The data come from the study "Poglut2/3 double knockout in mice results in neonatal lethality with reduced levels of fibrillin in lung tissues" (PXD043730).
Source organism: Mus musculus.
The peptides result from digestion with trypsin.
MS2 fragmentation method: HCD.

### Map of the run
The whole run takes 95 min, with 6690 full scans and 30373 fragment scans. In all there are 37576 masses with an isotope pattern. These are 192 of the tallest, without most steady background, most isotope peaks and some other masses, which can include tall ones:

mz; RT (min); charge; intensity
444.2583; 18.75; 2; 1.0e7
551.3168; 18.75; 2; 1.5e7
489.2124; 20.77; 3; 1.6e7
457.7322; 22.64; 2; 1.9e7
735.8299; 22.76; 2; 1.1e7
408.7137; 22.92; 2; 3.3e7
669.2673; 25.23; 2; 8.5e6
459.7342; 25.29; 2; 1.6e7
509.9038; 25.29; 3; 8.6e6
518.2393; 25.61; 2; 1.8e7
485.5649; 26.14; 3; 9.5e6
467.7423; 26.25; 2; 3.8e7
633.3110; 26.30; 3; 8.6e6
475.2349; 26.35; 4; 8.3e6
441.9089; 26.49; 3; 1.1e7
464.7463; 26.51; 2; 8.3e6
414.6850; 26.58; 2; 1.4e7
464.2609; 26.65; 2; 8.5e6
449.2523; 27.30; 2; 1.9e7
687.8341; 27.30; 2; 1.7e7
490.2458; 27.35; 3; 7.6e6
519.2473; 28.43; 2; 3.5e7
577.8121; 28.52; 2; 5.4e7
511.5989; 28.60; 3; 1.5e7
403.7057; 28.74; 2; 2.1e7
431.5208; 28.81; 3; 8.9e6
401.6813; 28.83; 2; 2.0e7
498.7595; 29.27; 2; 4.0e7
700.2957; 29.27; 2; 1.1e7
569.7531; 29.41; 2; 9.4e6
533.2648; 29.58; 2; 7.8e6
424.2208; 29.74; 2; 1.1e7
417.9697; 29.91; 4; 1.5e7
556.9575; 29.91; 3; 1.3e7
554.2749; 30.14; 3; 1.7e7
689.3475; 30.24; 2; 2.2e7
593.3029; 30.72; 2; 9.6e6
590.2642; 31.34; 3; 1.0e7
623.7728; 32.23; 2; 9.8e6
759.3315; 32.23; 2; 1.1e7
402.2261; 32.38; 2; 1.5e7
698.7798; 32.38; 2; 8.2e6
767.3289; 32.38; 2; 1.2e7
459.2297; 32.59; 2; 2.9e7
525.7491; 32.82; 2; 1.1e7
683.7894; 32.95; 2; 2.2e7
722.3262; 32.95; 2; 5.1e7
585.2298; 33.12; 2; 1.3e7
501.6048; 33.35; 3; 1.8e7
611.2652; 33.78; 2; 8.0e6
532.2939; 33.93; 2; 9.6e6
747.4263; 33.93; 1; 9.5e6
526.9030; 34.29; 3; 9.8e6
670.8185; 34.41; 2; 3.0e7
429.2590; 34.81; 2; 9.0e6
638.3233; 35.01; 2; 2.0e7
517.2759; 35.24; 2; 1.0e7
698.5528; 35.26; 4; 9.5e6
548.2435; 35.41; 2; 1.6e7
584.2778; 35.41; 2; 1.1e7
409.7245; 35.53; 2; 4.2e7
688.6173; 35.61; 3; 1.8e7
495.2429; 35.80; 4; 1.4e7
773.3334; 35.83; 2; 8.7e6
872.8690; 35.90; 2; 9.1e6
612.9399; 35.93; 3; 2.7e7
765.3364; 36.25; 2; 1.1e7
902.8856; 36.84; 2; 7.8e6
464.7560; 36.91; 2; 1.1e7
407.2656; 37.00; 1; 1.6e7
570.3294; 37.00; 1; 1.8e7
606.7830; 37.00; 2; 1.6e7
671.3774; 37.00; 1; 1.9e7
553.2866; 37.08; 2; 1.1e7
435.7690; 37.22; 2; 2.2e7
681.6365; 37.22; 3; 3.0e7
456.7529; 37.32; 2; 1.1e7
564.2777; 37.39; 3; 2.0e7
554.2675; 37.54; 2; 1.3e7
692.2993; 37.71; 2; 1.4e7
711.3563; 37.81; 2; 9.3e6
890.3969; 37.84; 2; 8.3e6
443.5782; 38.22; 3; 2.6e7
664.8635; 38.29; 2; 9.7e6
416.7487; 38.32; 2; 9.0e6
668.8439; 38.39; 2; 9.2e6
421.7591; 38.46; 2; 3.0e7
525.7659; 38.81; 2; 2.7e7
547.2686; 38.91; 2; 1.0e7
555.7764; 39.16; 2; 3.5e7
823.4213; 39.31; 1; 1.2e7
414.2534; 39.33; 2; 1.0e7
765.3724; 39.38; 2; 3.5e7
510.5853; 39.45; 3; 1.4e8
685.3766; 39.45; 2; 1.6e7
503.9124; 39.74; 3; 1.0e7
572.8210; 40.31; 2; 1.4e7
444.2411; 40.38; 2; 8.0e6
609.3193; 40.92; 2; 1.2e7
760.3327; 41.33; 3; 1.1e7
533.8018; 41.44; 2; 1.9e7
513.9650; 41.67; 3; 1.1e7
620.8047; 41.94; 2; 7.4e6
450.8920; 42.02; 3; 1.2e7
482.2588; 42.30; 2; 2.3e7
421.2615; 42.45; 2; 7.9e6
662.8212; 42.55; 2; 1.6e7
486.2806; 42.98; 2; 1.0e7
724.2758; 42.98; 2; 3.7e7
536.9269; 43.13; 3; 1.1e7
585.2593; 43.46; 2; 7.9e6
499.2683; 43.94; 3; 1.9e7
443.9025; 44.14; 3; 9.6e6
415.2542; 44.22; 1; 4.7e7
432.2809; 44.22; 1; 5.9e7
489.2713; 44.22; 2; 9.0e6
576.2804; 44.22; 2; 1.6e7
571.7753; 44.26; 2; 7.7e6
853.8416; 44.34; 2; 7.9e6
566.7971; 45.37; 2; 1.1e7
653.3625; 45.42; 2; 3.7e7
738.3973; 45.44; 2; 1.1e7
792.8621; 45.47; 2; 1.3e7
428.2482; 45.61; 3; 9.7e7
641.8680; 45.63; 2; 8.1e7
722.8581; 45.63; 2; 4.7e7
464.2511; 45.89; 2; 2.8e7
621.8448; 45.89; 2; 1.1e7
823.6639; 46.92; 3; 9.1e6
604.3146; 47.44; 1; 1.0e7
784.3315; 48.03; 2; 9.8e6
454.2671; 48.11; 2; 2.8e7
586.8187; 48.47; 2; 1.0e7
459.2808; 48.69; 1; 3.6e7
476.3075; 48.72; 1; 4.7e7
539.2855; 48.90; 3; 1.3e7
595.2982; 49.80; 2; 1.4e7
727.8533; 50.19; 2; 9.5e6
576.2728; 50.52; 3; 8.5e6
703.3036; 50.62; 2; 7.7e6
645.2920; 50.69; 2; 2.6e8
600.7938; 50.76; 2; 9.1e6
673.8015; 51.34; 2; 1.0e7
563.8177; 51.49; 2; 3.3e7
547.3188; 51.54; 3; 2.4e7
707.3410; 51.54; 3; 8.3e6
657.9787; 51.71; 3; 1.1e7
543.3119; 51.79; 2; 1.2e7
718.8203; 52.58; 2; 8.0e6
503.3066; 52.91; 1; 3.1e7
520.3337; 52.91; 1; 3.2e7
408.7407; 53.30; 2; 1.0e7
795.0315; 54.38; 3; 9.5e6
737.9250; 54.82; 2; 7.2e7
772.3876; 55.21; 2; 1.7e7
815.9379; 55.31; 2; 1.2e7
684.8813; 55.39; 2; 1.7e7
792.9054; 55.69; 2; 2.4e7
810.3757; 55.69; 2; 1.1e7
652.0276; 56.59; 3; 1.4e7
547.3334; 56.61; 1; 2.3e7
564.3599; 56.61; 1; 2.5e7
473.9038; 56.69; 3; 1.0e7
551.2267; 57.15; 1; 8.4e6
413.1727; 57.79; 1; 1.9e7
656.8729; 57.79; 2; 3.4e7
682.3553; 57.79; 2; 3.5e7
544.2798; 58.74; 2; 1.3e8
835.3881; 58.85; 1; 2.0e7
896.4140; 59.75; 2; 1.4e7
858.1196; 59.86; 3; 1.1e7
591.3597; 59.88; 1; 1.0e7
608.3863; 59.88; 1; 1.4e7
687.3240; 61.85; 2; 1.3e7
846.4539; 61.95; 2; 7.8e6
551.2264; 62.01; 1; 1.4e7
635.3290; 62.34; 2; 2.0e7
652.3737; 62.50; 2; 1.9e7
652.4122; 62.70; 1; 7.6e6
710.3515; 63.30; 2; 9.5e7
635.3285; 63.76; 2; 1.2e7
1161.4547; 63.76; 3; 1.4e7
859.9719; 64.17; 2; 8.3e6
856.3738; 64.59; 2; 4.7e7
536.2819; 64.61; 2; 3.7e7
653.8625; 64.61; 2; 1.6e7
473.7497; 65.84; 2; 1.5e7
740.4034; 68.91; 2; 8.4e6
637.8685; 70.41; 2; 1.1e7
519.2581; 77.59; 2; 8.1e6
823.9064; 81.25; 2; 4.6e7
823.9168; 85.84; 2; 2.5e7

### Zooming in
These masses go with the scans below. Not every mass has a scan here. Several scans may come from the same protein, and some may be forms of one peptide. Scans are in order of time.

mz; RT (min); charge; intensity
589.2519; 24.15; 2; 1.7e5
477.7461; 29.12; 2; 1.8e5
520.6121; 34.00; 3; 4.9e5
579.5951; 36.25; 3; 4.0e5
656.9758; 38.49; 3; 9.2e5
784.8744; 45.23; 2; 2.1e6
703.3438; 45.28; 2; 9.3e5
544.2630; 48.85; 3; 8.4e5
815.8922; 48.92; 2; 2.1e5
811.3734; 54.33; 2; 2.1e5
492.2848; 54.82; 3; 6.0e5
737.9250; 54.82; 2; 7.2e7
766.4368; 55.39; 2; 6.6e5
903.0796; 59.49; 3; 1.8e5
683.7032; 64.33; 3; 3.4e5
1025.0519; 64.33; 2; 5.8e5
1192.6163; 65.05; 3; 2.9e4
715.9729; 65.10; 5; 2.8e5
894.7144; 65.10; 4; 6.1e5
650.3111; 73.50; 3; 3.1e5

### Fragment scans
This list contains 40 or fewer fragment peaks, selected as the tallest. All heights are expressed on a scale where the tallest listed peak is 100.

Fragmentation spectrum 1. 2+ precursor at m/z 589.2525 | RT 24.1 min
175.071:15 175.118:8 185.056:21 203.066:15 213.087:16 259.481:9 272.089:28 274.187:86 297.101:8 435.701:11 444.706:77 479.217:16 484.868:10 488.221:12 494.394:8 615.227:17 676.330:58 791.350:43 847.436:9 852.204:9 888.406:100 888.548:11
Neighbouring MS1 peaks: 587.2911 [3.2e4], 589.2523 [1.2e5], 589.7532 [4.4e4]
Proposed peptide: DSSPDSAEDVR
Probability correct: 99%
Fragment annotation:
175.071 15 a2+
175.118 8 y1+
185.056 21 b2-H2O+
203.066 15 b2+
213.087 16 internal-PD
259.481 9 ?
272.089 28 b3-H2O+
274.187 86 y2+
297.101 8 ?
435.701 11 y8-H2O++
444.706 77 y8++
479.217 16 y9-H2O++
484.868 10 ?
488.221 12 y9++
494.394 8 ?
615.227 17 internal-PDSAED
676.330 58 y6+
791.350 43 y7+
847.436 9 ?
852.204 9 ?
888.406 100 y8+
888.548 11 ?

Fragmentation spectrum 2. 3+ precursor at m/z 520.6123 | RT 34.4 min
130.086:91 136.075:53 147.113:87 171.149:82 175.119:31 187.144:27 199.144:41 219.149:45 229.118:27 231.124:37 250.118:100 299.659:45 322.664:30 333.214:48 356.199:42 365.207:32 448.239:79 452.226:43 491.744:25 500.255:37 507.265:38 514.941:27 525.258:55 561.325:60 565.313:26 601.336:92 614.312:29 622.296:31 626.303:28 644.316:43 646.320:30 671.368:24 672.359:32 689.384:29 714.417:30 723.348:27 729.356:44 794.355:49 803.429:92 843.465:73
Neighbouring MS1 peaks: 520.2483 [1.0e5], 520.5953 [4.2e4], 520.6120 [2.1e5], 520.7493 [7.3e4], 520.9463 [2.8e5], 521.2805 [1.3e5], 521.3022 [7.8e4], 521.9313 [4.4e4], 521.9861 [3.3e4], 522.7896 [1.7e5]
Proposed peptide: GYK(cam)HTLNQIDSVK
Probability correct: 25%
Runners-up: (cam)-GYKHTLNQIDSVK, probability 25%; GYKH(cam)TLNQIDSVK, probability 15%
The fragments leave the site open.
Fragment annotation, assuming the first:
130.086 91 y1-NH3+
136.075 53 Y immonium
147.113 87 y1+
171.149 82 ?
175.119 31 ?
187.144 27 ?
199.144 41 ?
219.149 45 ?
229.118 27 internal-ID
231.124 37 ?
250.118 100 ?
299.659 45 ?
322.664 30 b5++
333.214 48 y3+
356.199 42 ?
365.207 32 ?
448.239 79 y4+
452.226 43 ?
491.744 25 b8-NH3++
500.255 37 b8++
507.265 38 ?
514.941 27 prec-NH3+++
525.258 55 b4-H2O+
561.325 60 y5+
565.313 26 ?
601.336 92 ?
614.312 29 b10++
622.296 31 ?
626.303 28 b5-H2O+
644.316 43 b5+
646.320 30 ?
671.368 24 y6-H2O+
672.359 32 y6-NH3+
689.384 29 y6+
714.417 30 ?
723.348 27 ?
729.356 44 ?
794.355 49 ?
803.429 92 y7+
843.465 73 ?

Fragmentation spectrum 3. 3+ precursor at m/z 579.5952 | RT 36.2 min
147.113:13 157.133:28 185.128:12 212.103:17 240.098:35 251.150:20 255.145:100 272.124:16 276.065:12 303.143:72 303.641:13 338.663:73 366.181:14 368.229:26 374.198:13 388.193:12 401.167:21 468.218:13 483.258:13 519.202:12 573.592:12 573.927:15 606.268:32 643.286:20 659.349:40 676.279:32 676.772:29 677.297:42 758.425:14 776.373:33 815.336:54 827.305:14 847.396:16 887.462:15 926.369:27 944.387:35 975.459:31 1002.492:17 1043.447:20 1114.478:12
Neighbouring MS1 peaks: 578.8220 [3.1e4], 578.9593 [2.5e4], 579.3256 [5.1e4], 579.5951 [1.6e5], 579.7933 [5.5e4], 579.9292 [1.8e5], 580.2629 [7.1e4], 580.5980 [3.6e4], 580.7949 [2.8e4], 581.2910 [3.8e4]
Proposed peptide: QQTQHAVEGDC(cam)DIHV
Probability correct: 99%
Fragment annotation:
147.113 13 ?
157.133 28 ?
185.128 12 ?
212.103 17 ?
240.098 35 b2-NH3+
251.150 20 internal-IH
255.145 100 y2+
272.124 16 ?
276.065 12 internal-DC(cam)
303.143 72 b5-H2O++
303.641 13 ?
338.663 73 b6-H2O++
366.181 14 ?
368.229 26 y3+
374.198 13 ?
388.193 12 b7-H2O++
401.167 21 internal-VEGD
468.218 13 b4-H2O+
483.258 13 y4+
519.202 12 ?
573.592 12 prec-H2O+++
573.927 15 prec-H2O+++ M+1
606.268 32 b5-NH3+
643.286 20 y5+
659.349 40 ?
676.279 32 b12-H2O++
676.772 29 b12-NH3++
677.297 42 b6-NH3+
758.425 14 ?
776.373 33 b7-NH3+
815.336 54 y7+
827.305 14 ?
847.396 16 ?
887.462 15 ?
926.369 27 y8-H2O+
944.387 35 y8+
975.459 31 ?
1002.492 17 ?
1043.447 20 y9+
1114.478 12 y10+

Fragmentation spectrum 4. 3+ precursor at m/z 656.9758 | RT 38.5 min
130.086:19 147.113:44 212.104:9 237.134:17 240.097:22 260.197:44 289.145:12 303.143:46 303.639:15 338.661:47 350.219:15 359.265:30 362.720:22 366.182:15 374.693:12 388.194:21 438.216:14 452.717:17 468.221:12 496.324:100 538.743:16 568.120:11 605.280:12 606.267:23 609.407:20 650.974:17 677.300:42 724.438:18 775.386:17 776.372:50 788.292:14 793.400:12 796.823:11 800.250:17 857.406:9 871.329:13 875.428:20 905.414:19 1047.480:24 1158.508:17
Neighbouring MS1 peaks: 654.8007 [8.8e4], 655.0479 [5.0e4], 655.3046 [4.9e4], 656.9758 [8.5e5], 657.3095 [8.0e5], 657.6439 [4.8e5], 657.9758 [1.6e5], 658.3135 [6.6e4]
Proposed peptide: QQTQHAVEGDC(triox)DIHVLK
Probability correct: 90%
Fragment annotation:
130.086 19 y1-NH3+
147.113 44 y1+
212.104 9 ?
237.134 17 internal-HV
240.097 22 b2-NH3+
260.197 44 y2+
289.145 12 ?
303.143 46 b5-H2O++
303.639 15 b5-NH3++
338.661 47 b6-H2O++
350.219 15 internal-IHV
359.265 30 y3+
362.720 22 y6++
366.182 15 ?
374.693 12 ?
388.194 21 b7-H2O++
438.216 14 y7++
452.717 17 b8-H2O++
468.221 12 b4-H2O+
496.324 100 y4+
538.743 16 b10-H2O++
568.120 11 ?
605.280 12 b5-H2O+
606.267 23 b5-NH3+
609.407 20 y5+
650.974 17 prec-H2O+++
677.300 42 b6-NH3+
724.438 18 y6+
775.386 17 b7-H2O+
776.372 50 b7-NH3+
788.292 14 ?
793.400 12 b7+
796.823 11 b14-H2O++
800.250 17 ?
857.406 9 ?
871.329 13 ?
875.428 20 y7+
905.414 19 b8-NH3+
1047.480 24 y9+
1158.508 17 y10-H2O+

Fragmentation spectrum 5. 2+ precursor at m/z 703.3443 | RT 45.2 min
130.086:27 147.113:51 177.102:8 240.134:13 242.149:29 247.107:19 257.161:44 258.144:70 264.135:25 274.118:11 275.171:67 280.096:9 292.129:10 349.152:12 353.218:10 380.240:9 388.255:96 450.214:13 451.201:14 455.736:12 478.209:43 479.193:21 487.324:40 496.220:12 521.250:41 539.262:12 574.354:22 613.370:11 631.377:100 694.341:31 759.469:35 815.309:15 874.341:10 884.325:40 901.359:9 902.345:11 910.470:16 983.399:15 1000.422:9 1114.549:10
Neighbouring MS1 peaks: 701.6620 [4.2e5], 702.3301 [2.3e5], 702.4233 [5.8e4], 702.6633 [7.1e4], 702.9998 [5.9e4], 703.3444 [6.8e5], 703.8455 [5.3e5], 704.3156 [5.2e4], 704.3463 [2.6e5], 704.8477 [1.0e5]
Proposed peptide: QYGFC(triox)KGSVIQK
Probability correct: 90%
Fragment annotation:
130.086 27 y1-NH3+
147.113 51 y1+
177.102 8 ?
240.134 13 ?
242.149 29 internal-IQ
247.107 19 ?
257.161 44 y2-H2O+
258.144 70 y2-NH3+
264.135 25 a2+
274.118 11 b2-H2O+
275.171 67 y2+
280.096 9 internal-C(triox)K
292.129 10 b2+
349.152 12 b3+
353.218 10 ?
380.240 9 y7++
388.255 96 y3+
450.214 13 ?
451.201 14 ?
455.736 12 y8++
478.209 43 b4-H2O+
479.193 21 b4-NH3+
487.324 40 y4+
496.220 12 b4+
521.250 41 ?
539.262 12 ?
574.354 22 y5+
613.370 11 y6-H2O+
631.377 100 y6+
694.341 31 prec-H2O++
759.469 35 y7+
815.309 15 b7-NH3+
874.341 10 ?
884.325 40 ?
901.359 9 b8-H2O+
902.345 11 b8-NH3+
910.470 16 y8+
983.399 15 ?
1000.422 9 b9-H2O+
1114.549 10 y10+

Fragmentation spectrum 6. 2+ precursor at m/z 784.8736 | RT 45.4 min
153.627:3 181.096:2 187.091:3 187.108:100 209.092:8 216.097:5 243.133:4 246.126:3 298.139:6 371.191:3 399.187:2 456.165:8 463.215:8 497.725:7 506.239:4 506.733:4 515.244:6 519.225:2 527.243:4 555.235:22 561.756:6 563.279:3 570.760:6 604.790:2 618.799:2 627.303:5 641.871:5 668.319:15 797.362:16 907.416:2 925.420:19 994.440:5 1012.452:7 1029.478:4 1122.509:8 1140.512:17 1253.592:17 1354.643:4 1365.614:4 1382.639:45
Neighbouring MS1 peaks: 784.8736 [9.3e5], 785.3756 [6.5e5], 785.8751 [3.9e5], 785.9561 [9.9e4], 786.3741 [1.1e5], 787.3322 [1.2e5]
Proposed peptide: SC(cam)AHVLEQSQLEPA
Probability correct: 99%
Fragment annotation:
153.627 3 ?
181.096 2 ?
187.091 3 ?
187.108 100 y2+
209.092 8 ?
216.097 5 internal-QS
243.133 4 internal-LE
246.126 3 ?
298.139 6 y3-H2O+
371.191 3 internal-LEQ
399.187 2 b7++
456.165 8 b4+
463.215 8 b8++
497.725 7 b9-H2O++
506.239 4 ?
506.733 4 b9++
515.244 6 ?
519.225 2 ?
527.243 4 a5+
555.235 22 b5+
561.756 6 b10-H2O++
563.279 3 ?
570.760 6 b10++
604.790 2 ?
618.799 2 ?
627.303 5 b11++
641.871 5 ?
668.319 15 b6+
797.362 16 b7+
907.416 2 b8-H2O+
925.420 19 b8+
994.440 5 b9-H2O+
1012.452 7 b9+
1029.478 4 ?
1122.509 8 b10-H2O+
1140.512 17 b10+
1253.592 17 b11+
1354.643 4 a12+
1365.614 4 b12-NH3+
1382.639 45 b12+

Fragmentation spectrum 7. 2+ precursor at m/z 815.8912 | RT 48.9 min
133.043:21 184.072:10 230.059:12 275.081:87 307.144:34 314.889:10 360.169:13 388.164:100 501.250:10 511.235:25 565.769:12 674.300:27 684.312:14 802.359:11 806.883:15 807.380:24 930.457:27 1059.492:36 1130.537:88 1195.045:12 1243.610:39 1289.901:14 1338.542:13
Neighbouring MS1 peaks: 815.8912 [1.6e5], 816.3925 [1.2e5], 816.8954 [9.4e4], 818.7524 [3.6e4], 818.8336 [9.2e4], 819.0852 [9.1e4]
Proposed peptide: C(cam)NLLAEKQYGFC(cam)K
Probability correct: 99%
Fragment annotation:
133.043 21 a1+
184.072 10 ?
230.059 12 ?
275.081 87 b2+
307.144 34 y2+
314.889 10 ?
360.169 13 a3+
388.164 100 b3+
501.250 10 b4+
511.235 25 y4+
565.769 12 y9++
674.300 27 y5+
684.312 14 b6-NH3+
802.359 11 y6+
806.883 15 prec-H2O++
807.380 24 prec-NH3++
930.457 27 y7+
1059.492 36 y8+
1130.537 88 y9+
1195.045 12 ?
1243.610 39 y10+
1289.901 14 ?
1338.542 13 ?

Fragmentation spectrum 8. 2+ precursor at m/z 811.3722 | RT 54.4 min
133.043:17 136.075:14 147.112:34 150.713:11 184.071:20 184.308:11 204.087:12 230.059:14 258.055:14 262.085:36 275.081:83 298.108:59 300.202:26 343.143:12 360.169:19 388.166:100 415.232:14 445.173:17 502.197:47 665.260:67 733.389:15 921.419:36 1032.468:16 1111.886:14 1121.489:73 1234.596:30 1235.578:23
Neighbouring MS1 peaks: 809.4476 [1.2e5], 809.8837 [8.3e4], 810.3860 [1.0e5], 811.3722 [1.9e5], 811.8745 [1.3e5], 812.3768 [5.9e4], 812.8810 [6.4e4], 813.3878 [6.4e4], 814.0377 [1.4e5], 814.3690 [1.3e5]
Compared with scan 7, this peptide measures about 9.04 Da lighter. Recurring here: scan 7's b2+ and b3+. Shifted by that mass: scan 7's y2+ to 298.108, y4+ to 502.197, y5+ to 665.260, y7+ to 921.419, y9+ to 1121.489.
Proposed peptide: C(cam)NLLAEKQYGFC(triox)K
Probability correct: 90%
Fragment annotation:
133.043 17 a1+
136.075 14 Y immonium
147.112 34 y1+
150.713 11 ?
184.071 20 ?
184.308 11 ?
204.087 12 ?
230.059 14 ?
258.055 14 b2-NH3+
262.085 36 ?
275.081 83 b2+
298.108 59 y2+
300.202 26 ?
343.143 12 ?
360.169 19 a3+
388.166 100 b3+
415.232 14 ?
445.173 17 y3+
502.197 47 y4+
665.260 67 y5+
733.389 15 ?
921.419 36 y7+
1032.468 16 ?
1111.886 14 ?
1121.489 73 y9+
1234.596 30 y10+
1235.578 23 ?

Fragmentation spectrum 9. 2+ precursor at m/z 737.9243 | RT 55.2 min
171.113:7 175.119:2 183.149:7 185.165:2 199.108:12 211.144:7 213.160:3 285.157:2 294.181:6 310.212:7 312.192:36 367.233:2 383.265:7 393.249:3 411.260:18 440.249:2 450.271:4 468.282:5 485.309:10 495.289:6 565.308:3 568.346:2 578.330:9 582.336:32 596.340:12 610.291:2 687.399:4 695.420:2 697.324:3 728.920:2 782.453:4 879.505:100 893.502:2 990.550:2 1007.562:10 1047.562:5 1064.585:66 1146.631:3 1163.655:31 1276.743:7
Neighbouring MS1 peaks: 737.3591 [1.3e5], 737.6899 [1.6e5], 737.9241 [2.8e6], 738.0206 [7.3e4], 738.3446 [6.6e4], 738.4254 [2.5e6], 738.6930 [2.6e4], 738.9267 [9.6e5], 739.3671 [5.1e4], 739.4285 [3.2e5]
Proposed peptide: TPIVGQPSIPGGPVR
Probability correct: 99%
Fragment annotation:
171.113 7 a2+
175.119 2 y1+
183.149 7 internal-PI-CO
185.165 2 internal-IV-CO
199.108 12 b2+
211.144 7 internal-PI
213.160 3 internal-IV
285.157 2 internal-VGQ
294.181 6 b3-H2O+
310.212 7 internal-PIV
312.192 36 b3+
367.233 2 internal-PIVG
383.265 7 a4+
393.249 3 b4-H2O+
411.260 18 b4+
440.249 2 ?
450.271 4 b5-H2O+
468.282 5 b5+
485.309 10 ?
495.289 6 internal-PIVGQ
565.308 3 y6-NH3+
568.346 2 a6+
578.330 9 b6-H2O+
582.336 32 y6+
596.340 12 b6+
610.291 2 ?
687.399 4 y14++
695.420 2 y7+
697.324 3 ?
728.920 2 prec-H2O++
782.453 4 y8+
879.505 100 y9+
893.502 2 b9+
990.550 2 ?
1007.562 10 y10+
1047.562 5 ?
1064.585 66 y11+
1146.631 3 y12-NH3+
1163.655 31 y12+
1276.743 7 y13+

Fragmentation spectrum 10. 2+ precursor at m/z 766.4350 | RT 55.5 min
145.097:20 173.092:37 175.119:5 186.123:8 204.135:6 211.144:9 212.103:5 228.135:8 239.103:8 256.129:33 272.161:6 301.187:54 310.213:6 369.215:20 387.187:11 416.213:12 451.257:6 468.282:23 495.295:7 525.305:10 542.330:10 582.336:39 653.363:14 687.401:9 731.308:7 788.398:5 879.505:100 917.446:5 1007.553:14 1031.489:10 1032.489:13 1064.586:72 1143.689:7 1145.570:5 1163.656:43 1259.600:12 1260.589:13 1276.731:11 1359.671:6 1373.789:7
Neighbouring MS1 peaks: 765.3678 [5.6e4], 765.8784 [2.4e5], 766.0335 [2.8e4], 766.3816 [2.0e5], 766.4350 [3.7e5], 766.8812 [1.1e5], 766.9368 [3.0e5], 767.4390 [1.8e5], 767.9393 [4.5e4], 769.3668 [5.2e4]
Compared with scan 9, the neutral mass is about 57.02 Da heavier. Shared peaks include that scan's y1+, y6+, y9+, y11+, y12+, y13+ and y14++. Moved by the same mass: scan 9's b2+ to 256.129, b3+ to 369.215, b4+ to 468.282, b5+ to 525.305, b6+ to 653.363.
Proposed peptide: (cam)-TPIVGQPSIPGGPVR
Probability correct: 80%
Fragment annotation:
145.097 20 ?
173.092 37 ?
175.119 5 y1+
186.123 8 ?
204.135 6 ?
211.144 9 internal-PI
212.103 5 internal-PGG
228.135 8 a2+
239.103 8 ?
256.129 33 b2+
272.161 6 ?
301.187 54 ?
310.213 6 internal-PIV
369.215 20 b3+
387.187 11 ?
416.213 12 ?
451.257 6 ?
468.282 23 b4+
495.295 7 internal-PIVGQ
525.305 10 b5+
542.330 10 ?
582.336 39 y6+
653.363 14 b6+
687.401 9 y14++
731.308 7 ?
788.398 5 ?
879.505 100 y9+
917.446 5 ?
1007.553 14 ?
1031.489 10 ?
1032.489 13 ?
1064.586 72 y11+
1143.689 7 ?
1145.570 5 ?
1163.656 43 y12+
1259.600 12 ?
1260.589 13 ?
1276.731 11 y13+
1359.671 6 ?
1373.789 7 y14+

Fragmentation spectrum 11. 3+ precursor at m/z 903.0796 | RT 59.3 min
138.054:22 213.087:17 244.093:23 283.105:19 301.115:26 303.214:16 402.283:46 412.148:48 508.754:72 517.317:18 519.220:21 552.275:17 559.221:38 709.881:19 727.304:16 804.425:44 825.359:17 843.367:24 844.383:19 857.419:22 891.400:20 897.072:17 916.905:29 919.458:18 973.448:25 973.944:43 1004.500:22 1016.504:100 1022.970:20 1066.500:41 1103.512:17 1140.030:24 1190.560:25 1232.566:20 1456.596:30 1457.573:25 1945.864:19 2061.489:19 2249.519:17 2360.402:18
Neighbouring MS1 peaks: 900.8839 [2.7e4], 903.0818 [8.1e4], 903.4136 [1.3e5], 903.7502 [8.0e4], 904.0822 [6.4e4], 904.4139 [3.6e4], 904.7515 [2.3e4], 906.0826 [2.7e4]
Proposed peptide: QDGQFSVLFTKC(triox)DSSPDSAEDVRK
Probability correct: 85%
Fragment annotation:
138.054 22 ?
213.087 17 internal-PD
244.093 23 b2+
283.105 19 b3-H2O+
301.115 26 b3+
303.214 16 y2+
402.283 46 y3+
412.148 48 b4-NH3+
508.754 72 y9++
517.317 18 y4+
519.220 21 ?
552.275 17 y10++
559.221 38 b5-NH3+
709.881 19 ?
727.304 16 ?
804.425 44 y7+
825.359 17 ?
843.367 24 y15++
844.383 19 ?
857.419 22 b8-H2O+
891.400 20 ?
897.072 17 prec-H2O+++
916.905 29 y16++
919.458 18 y8+
973.448 25 y17++
973.944 43 y17++ M+1
1004.500 22 b9-H2O+
1016.504 100 y9+
1022.970 20 y18++
1066.500 41 y19++
1103.512 17 y10+
1140.030 24 y20++
1190.560 25 y11+
1232.566 20 y22++
1456.596 30 y13+
1457.573 25 ?
1945.864 19 y17+
2061.489 19 ?
2249.519 17 ?
2360.402 18 ?

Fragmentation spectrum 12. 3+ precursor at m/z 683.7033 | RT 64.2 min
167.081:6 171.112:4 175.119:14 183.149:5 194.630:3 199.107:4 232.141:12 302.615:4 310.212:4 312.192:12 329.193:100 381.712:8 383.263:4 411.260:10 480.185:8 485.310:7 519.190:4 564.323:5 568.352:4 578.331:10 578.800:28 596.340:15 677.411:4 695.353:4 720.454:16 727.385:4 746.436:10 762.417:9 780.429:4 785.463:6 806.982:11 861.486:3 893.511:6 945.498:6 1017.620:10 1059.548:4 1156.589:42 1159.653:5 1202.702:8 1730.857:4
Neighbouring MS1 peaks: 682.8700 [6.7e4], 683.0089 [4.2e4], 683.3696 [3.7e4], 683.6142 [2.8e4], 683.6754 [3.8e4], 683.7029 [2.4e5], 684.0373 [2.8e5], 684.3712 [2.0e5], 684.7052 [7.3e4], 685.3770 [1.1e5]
Relative to scan 9, this peptide measures about 574.25 Da heavier. The peaks in common include that scan's b2+, b3+, b4+, b6+, b9+ and y1+. Moved by the same mass: scan 9's y6+ to 1156.589 (y11+ here).
Proposed peptide: TPIVGQPSIPGGPVRLC(triox)PGR
Probability correct: 90%
Fragment annotation:
167.081 6 ?
171.112 4 a2+
175.119 14 y1+
183.149 5 ?
194.630 3 ?
199.107 4 b2+
232.141 12 y2+
302.615 4 ?
310.212 4 internal-PIV
312.192 12 b3+
329.193 100 y3+
381.712 8 ?
383.263 4 a4+
411.260 10 b4+
480.185 8 y4+
485.310 7 ?
519.190 4 ?
564.323 5 internal-PGGPVR
568.352 4 ?
578.331 10 b6-H2O+
578.800 28 y11++
596.340 15 b6+
677.411 4 ?
695.353 4 ?
720.454 16 ?
727.385 4 y14++
746.436 10 ?
762.417 9 b8-H2O+
780.429 4 b8+
785.463 6 b16++
806.982 11 ?
861.486 3 ?
893.511 6 b9+
945.498 6 y8+
1017.620 10 ?
1059.548 4 y10+
1156.589 42 y11+
1159.653 5 ?
1202.702 8 ?
1730.857 4 ?

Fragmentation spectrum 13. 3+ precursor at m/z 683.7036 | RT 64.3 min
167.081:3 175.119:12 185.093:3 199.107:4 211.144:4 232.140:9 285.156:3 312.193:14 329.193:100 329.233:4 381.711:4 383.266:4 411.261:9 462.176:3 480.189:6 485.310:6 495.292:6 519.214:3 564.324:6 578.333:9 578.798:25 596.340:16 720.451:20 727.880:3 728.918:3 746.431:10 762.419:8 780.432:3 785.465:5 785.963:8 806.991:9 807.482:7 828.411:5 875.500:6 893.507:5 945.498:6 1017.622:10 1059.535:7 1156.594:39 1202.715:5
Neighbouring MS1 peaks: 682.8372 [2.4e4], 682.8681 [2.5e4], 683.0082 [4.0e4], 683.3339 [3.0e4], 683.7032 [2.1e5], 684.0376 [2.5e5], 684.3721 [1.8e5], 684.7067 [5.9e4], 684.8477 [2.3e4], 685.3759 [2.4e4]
The same precursor as scan 12 and at about the same time. Recurring here: that scan's y1+, y2+, y3+, y4+, y8+, y10+, y11+ and y11++.
Proposed peptide: TPIVGQPSIPGGPVRLC(triox)PGR
Probability correct: 90%
Fragment annotation:
167.081 3 internal-PS-H2O
175.119 12 y1+
185.093 3 internal-PS
199.107 4 b2+
211.144 4 internal-PI
232.140 9 y2+
285.156 3 internal-VGQ
312.193 14 b3+
329.193 100 y3+
329.233 4 ?
381.711 4 ?
383.266 4 a4+
411.261 9 b4+
462.176 3 y4-H2O+
480.189 6 y4+
485.310 6 ?
495.292 6 internal-PIVGQ
519.214 3 ?
564.324 6 internal-PGGPVR
578.333 9 b6-H2O+
578.798 25 y11++
596.340 16 b6+
720.451 20 ?
727.880 3 ?
728.918 3 b15++
746.431 10 ?
762.419 8 b8-H2O+
780.432 3 b8+
785.465 5 b16++
785.963 8 b16++ M+1
806.991 9 ?
807.482 7 ?
828.411 5 ?
875.500 6 b9-H2O+
893.507 5 b9+
945.498 6 y8+
1017.622 10 ?
1059.535 7 y10+
1156.594 39 y11+
1202.715 5 ?

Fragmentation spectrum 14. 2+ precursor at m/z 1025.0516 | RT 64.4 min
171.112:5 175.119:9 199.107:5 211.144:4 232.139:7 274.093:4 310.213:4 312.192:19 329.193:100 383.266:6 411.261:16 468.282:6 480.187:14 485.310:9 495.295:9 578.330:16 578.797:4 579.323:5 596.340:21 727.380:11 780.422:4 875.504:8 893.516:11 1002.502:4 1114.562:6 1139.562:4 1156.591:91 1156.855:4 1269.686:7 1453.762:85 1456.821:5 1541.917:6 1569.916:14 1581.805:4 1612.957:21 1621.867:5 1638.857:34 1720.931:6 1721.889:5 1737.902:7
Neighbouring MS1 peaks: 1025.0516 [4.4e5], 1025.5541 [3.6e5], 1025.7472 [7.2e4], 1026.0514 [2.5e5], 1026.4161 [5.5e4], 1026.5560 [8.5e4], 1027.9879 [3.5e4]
Same neutral mass as scan 13, in a different charge state and at about the same time. The peaks in common include scan 13's b8+, b9+, y1+, y2+, y3+, y4+, y11+ and y11++.
Proposed peptide: TPIVGQPSIPGGPVRLC(triox)PGR
Probability correct: 90%
Fragment annotation:
171.112 5 a2+
175.119 9 y1+
199.107 5 b2+
211.144 4 internal-PI
232.139 7 y2+
274.093 4 ?
310.213 4 internal-PIV
312.192 19 b3+
329.193 100 y3+
383.266 6 a4+
411.261 16 b4+
468.282 6 b5+
480.187 14 y4+
485.310 9 ?
495.295 9 internal-PIVGQ
578.330 16 b6-H2O+
578.797 4 y11++
579.323 5 b6-NH3+
596.340 21 b6+
727.380 11 y14++
780.422 4 b8+
875.504 8 b9-H2O+
893.516 11 b9+
1002.502 4 y9+
1114.562 6 ?
1139.562 4 y11-NH3+
1156.591 91 y11+
1156.855 4 ?
1269.686 7 y12+
1453.762 85 y14+
1456.821 5 b15+
1541.917 6 a16+
1569.916 14 b16+
1581.805 4 y15+
1612.957 21 ?
1621.867 5 ?
1638.857 34 y16+
1720.931 6 b17+
1721.889 5 ?
1737.902 7 y17+

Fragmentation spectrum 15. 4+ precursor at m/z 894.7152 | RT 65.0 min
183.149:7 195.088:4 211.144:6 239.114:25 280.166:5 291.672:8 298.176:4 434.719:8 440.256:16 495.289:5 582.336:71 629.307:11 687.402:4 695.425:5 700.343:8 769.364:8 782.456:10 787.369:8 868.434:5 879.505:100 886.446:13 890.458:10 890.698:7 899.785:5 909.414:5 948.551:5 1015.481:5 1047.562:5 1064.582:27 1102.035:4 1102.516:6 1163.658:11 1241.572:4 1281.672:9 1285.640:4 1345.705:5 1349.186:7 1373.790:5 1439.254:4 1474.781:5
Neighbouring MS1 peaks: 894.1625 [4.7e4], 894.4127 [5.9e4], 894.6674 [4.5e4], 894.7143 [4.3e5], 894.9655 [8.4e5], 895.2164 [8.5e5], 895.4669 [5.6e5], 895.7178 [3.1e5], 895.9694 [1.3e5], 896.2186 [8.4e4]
Against scan 9, the neutral mass is about 2101.00 Da heavier. The peaks in common include scan 9's y6+, y7+, y8+, y9+, y11+, y12+ and y14++.
Proposed peptide: HTFSGVASVESSSGEAFHVGKTPIVGQPSIPGGPVR
Probability correct: 90%
Fragment annotation:
183.149 7 internal-PI-CO
195.088 4 ?
211.144 6 internal-PI
239.114 25 b2+
280.166 5 internal-PSI-H2O
291.672 8 y6++
298.176 4 internal-PSI
434.719 8 b9-H2O++
440.256 16 y9++
495.289 5 y10-H2O++
582.336 71 y6+
629.307 11 b6+
687.402 4 y14++
695.425 5 y7+
700.343 8 b7+
769.364 8 b8-H2O+
782.456 10 y8+
787.369 8 b8+
868.434 5 b9-H2O+
879.505 100 y9+
886.446 13 b9+
890.458 10 prec-NH3++++
890.698 7 ?
899.785 5 b27+++
909.414 5 b18++
948.551 5 y19++
1015.481 5 b10+
1047.562 5 y11-NH3+
1064.582 27 y11+
1102.035 4 b22++
1102.516 6 b11+
1163.658 11 y12+
1241.572 4 ?
1281.672 9 ?
1285.640 4 ?
1345.705 5 y27++
1349.186 7 b27++
1373.790 5 y14+
1439.254 4 ?
1474.781 5 ?

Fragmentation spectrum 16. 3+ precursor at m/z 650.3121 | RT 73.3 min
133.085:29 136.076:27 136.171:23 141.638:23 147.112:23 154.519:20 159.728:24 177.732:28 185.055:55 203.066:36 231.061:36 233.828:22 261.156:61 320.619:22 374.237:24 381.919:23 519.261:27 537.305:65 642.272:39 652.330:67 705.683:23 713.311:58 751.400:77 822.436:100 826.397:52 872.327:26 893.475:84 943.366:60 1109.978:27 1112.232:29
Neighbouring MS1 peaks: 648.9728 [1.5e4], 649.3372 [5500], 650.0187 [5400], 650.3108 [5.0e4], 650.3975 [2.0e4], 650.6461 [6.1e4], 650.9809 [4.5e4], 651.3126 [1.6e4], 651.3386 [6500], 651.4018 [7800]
Proposed peptide: DDPDTEQAALAAVDYINK
Probability correct: 99%
Fragment annotation:
133.085 29 ?
136.076 27 Y immonium
136.171 23 ?
141.638 23 ?
147.112 23 y1+
154.519 20 ?
159.728 24 ?
177.732 28 ?
185.055 55 ?
203.066 36 a2+
231.061 36 b2+
233.828 22 ?
261.156 61 y2+
320.619 22 ?
374.237 24 y3+
381.919 23 ?
519.261 27 ?
537.305 65 y4+
642.272 39 internal-PDTEQA
652.330 67 y5+
705.683 23 ?
713.311 58 ?
751.400 77 y6+
822.436 100 y7+
826.397 52 ?
872.327 26 b8+
893.475 84 y8+
943.366 60 b9+
1109.978 27 ?
1112.232 29 ?

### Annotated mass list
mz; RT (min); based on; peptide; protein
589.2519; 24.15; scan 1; DSSPDSAEDVR; AHSG of Bos taurus, a contaminant
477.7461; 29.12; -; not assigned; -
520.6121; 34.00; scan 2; GYK(cam)HTLNQIDSVK (only a guess); AHSG of Bos taurus, a contaminant, if the peptide is right
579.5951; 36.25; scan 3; QQTQHAVEGDC(cam)DIHV; AHSG of Bos taurus, a contaminant
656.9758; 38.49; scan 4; QQTQHAVEGDC(triox)DIHVLK; AHSG of Bos taurus, a contaminant
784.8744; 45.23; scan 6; SC(cam)AHVLEQSQLEPA; Adamtsl4
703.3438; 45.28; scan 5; QYGFC(triox)KGSVIQK; AHSG of Bos taurus, a contaminant
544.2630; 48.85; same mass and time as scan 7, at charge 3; C(cam)NLLAEKQYGFC(cam)K; AHSG of Bos taurus, a contaminant
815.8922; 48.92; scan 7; C(cam)NLLAEKQYGFC(cam)K; AHSG of Bos taurus, a contaminant
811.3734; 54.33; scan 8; C(cam)NLLAEKQYGFC(triox)K; AHSG of Bos taurus, a contaminant
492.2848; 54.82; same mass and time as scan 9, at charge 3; TPIVGQPSIPGGPVR; AHSG of Bos taurus, a contaminant
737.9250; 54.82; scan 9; TPIVGQPSIPGGPVR; AHSG of Bos taurus, a contaminant
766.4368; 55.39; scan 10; (cam)-TPIVGQPSIPGGPVR (uncertain); AHSG of Bos taurus, a contaminant, if the peptide is right
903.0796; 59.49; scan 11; QDGQFSVLFTKC(triox)DSSPDSAEDVRK; AHSG of Bos taurus, a contaminant
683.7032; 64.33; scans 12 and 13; TPIVGQPSIPGGPVRLC(triox)PGR; AHSG of Bos taurus, a contaminant
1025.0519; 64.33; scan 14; TPIVGQPSIPGGPVRLC(triox)PGR; AHSG of Bos taurus, a contaminant
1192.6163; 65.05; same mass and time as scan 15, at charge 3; HTFSGVASVESSSGEAFHVGKTPIVGQPSIPGGPVR; AHSG of Bos taurus, a contaminant
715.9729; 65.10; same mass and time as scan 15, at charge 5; HTFSGVASVESSSGEAFHVGKTPIVGQPSIPGGPVR; AHSG of Bos taurus, a contaminant
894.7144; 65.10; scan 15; HTFSGVASVESSSGEAFHVGKTPIVGQPSIPGGPVR; AHSG of Bos taurus, a contaminant
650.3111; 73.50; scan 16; DDPDTEQAALAAVDYINK; AHSG of Bos taurus, a contaminant

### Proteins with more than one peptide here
- Scans 1, 3, 4, 5, 7, 8, 9, 11, 12, 13, 14, 15 and 16: 10 peptides of Alpha-2-HS-glycoprotein (AHSG, P12763, Bos taurus), a common contaminant. These scans cover residues 33-50, 104-144, 219-237 and 313-353 of its 359 residues. Scans 2 and 10 may belong here too.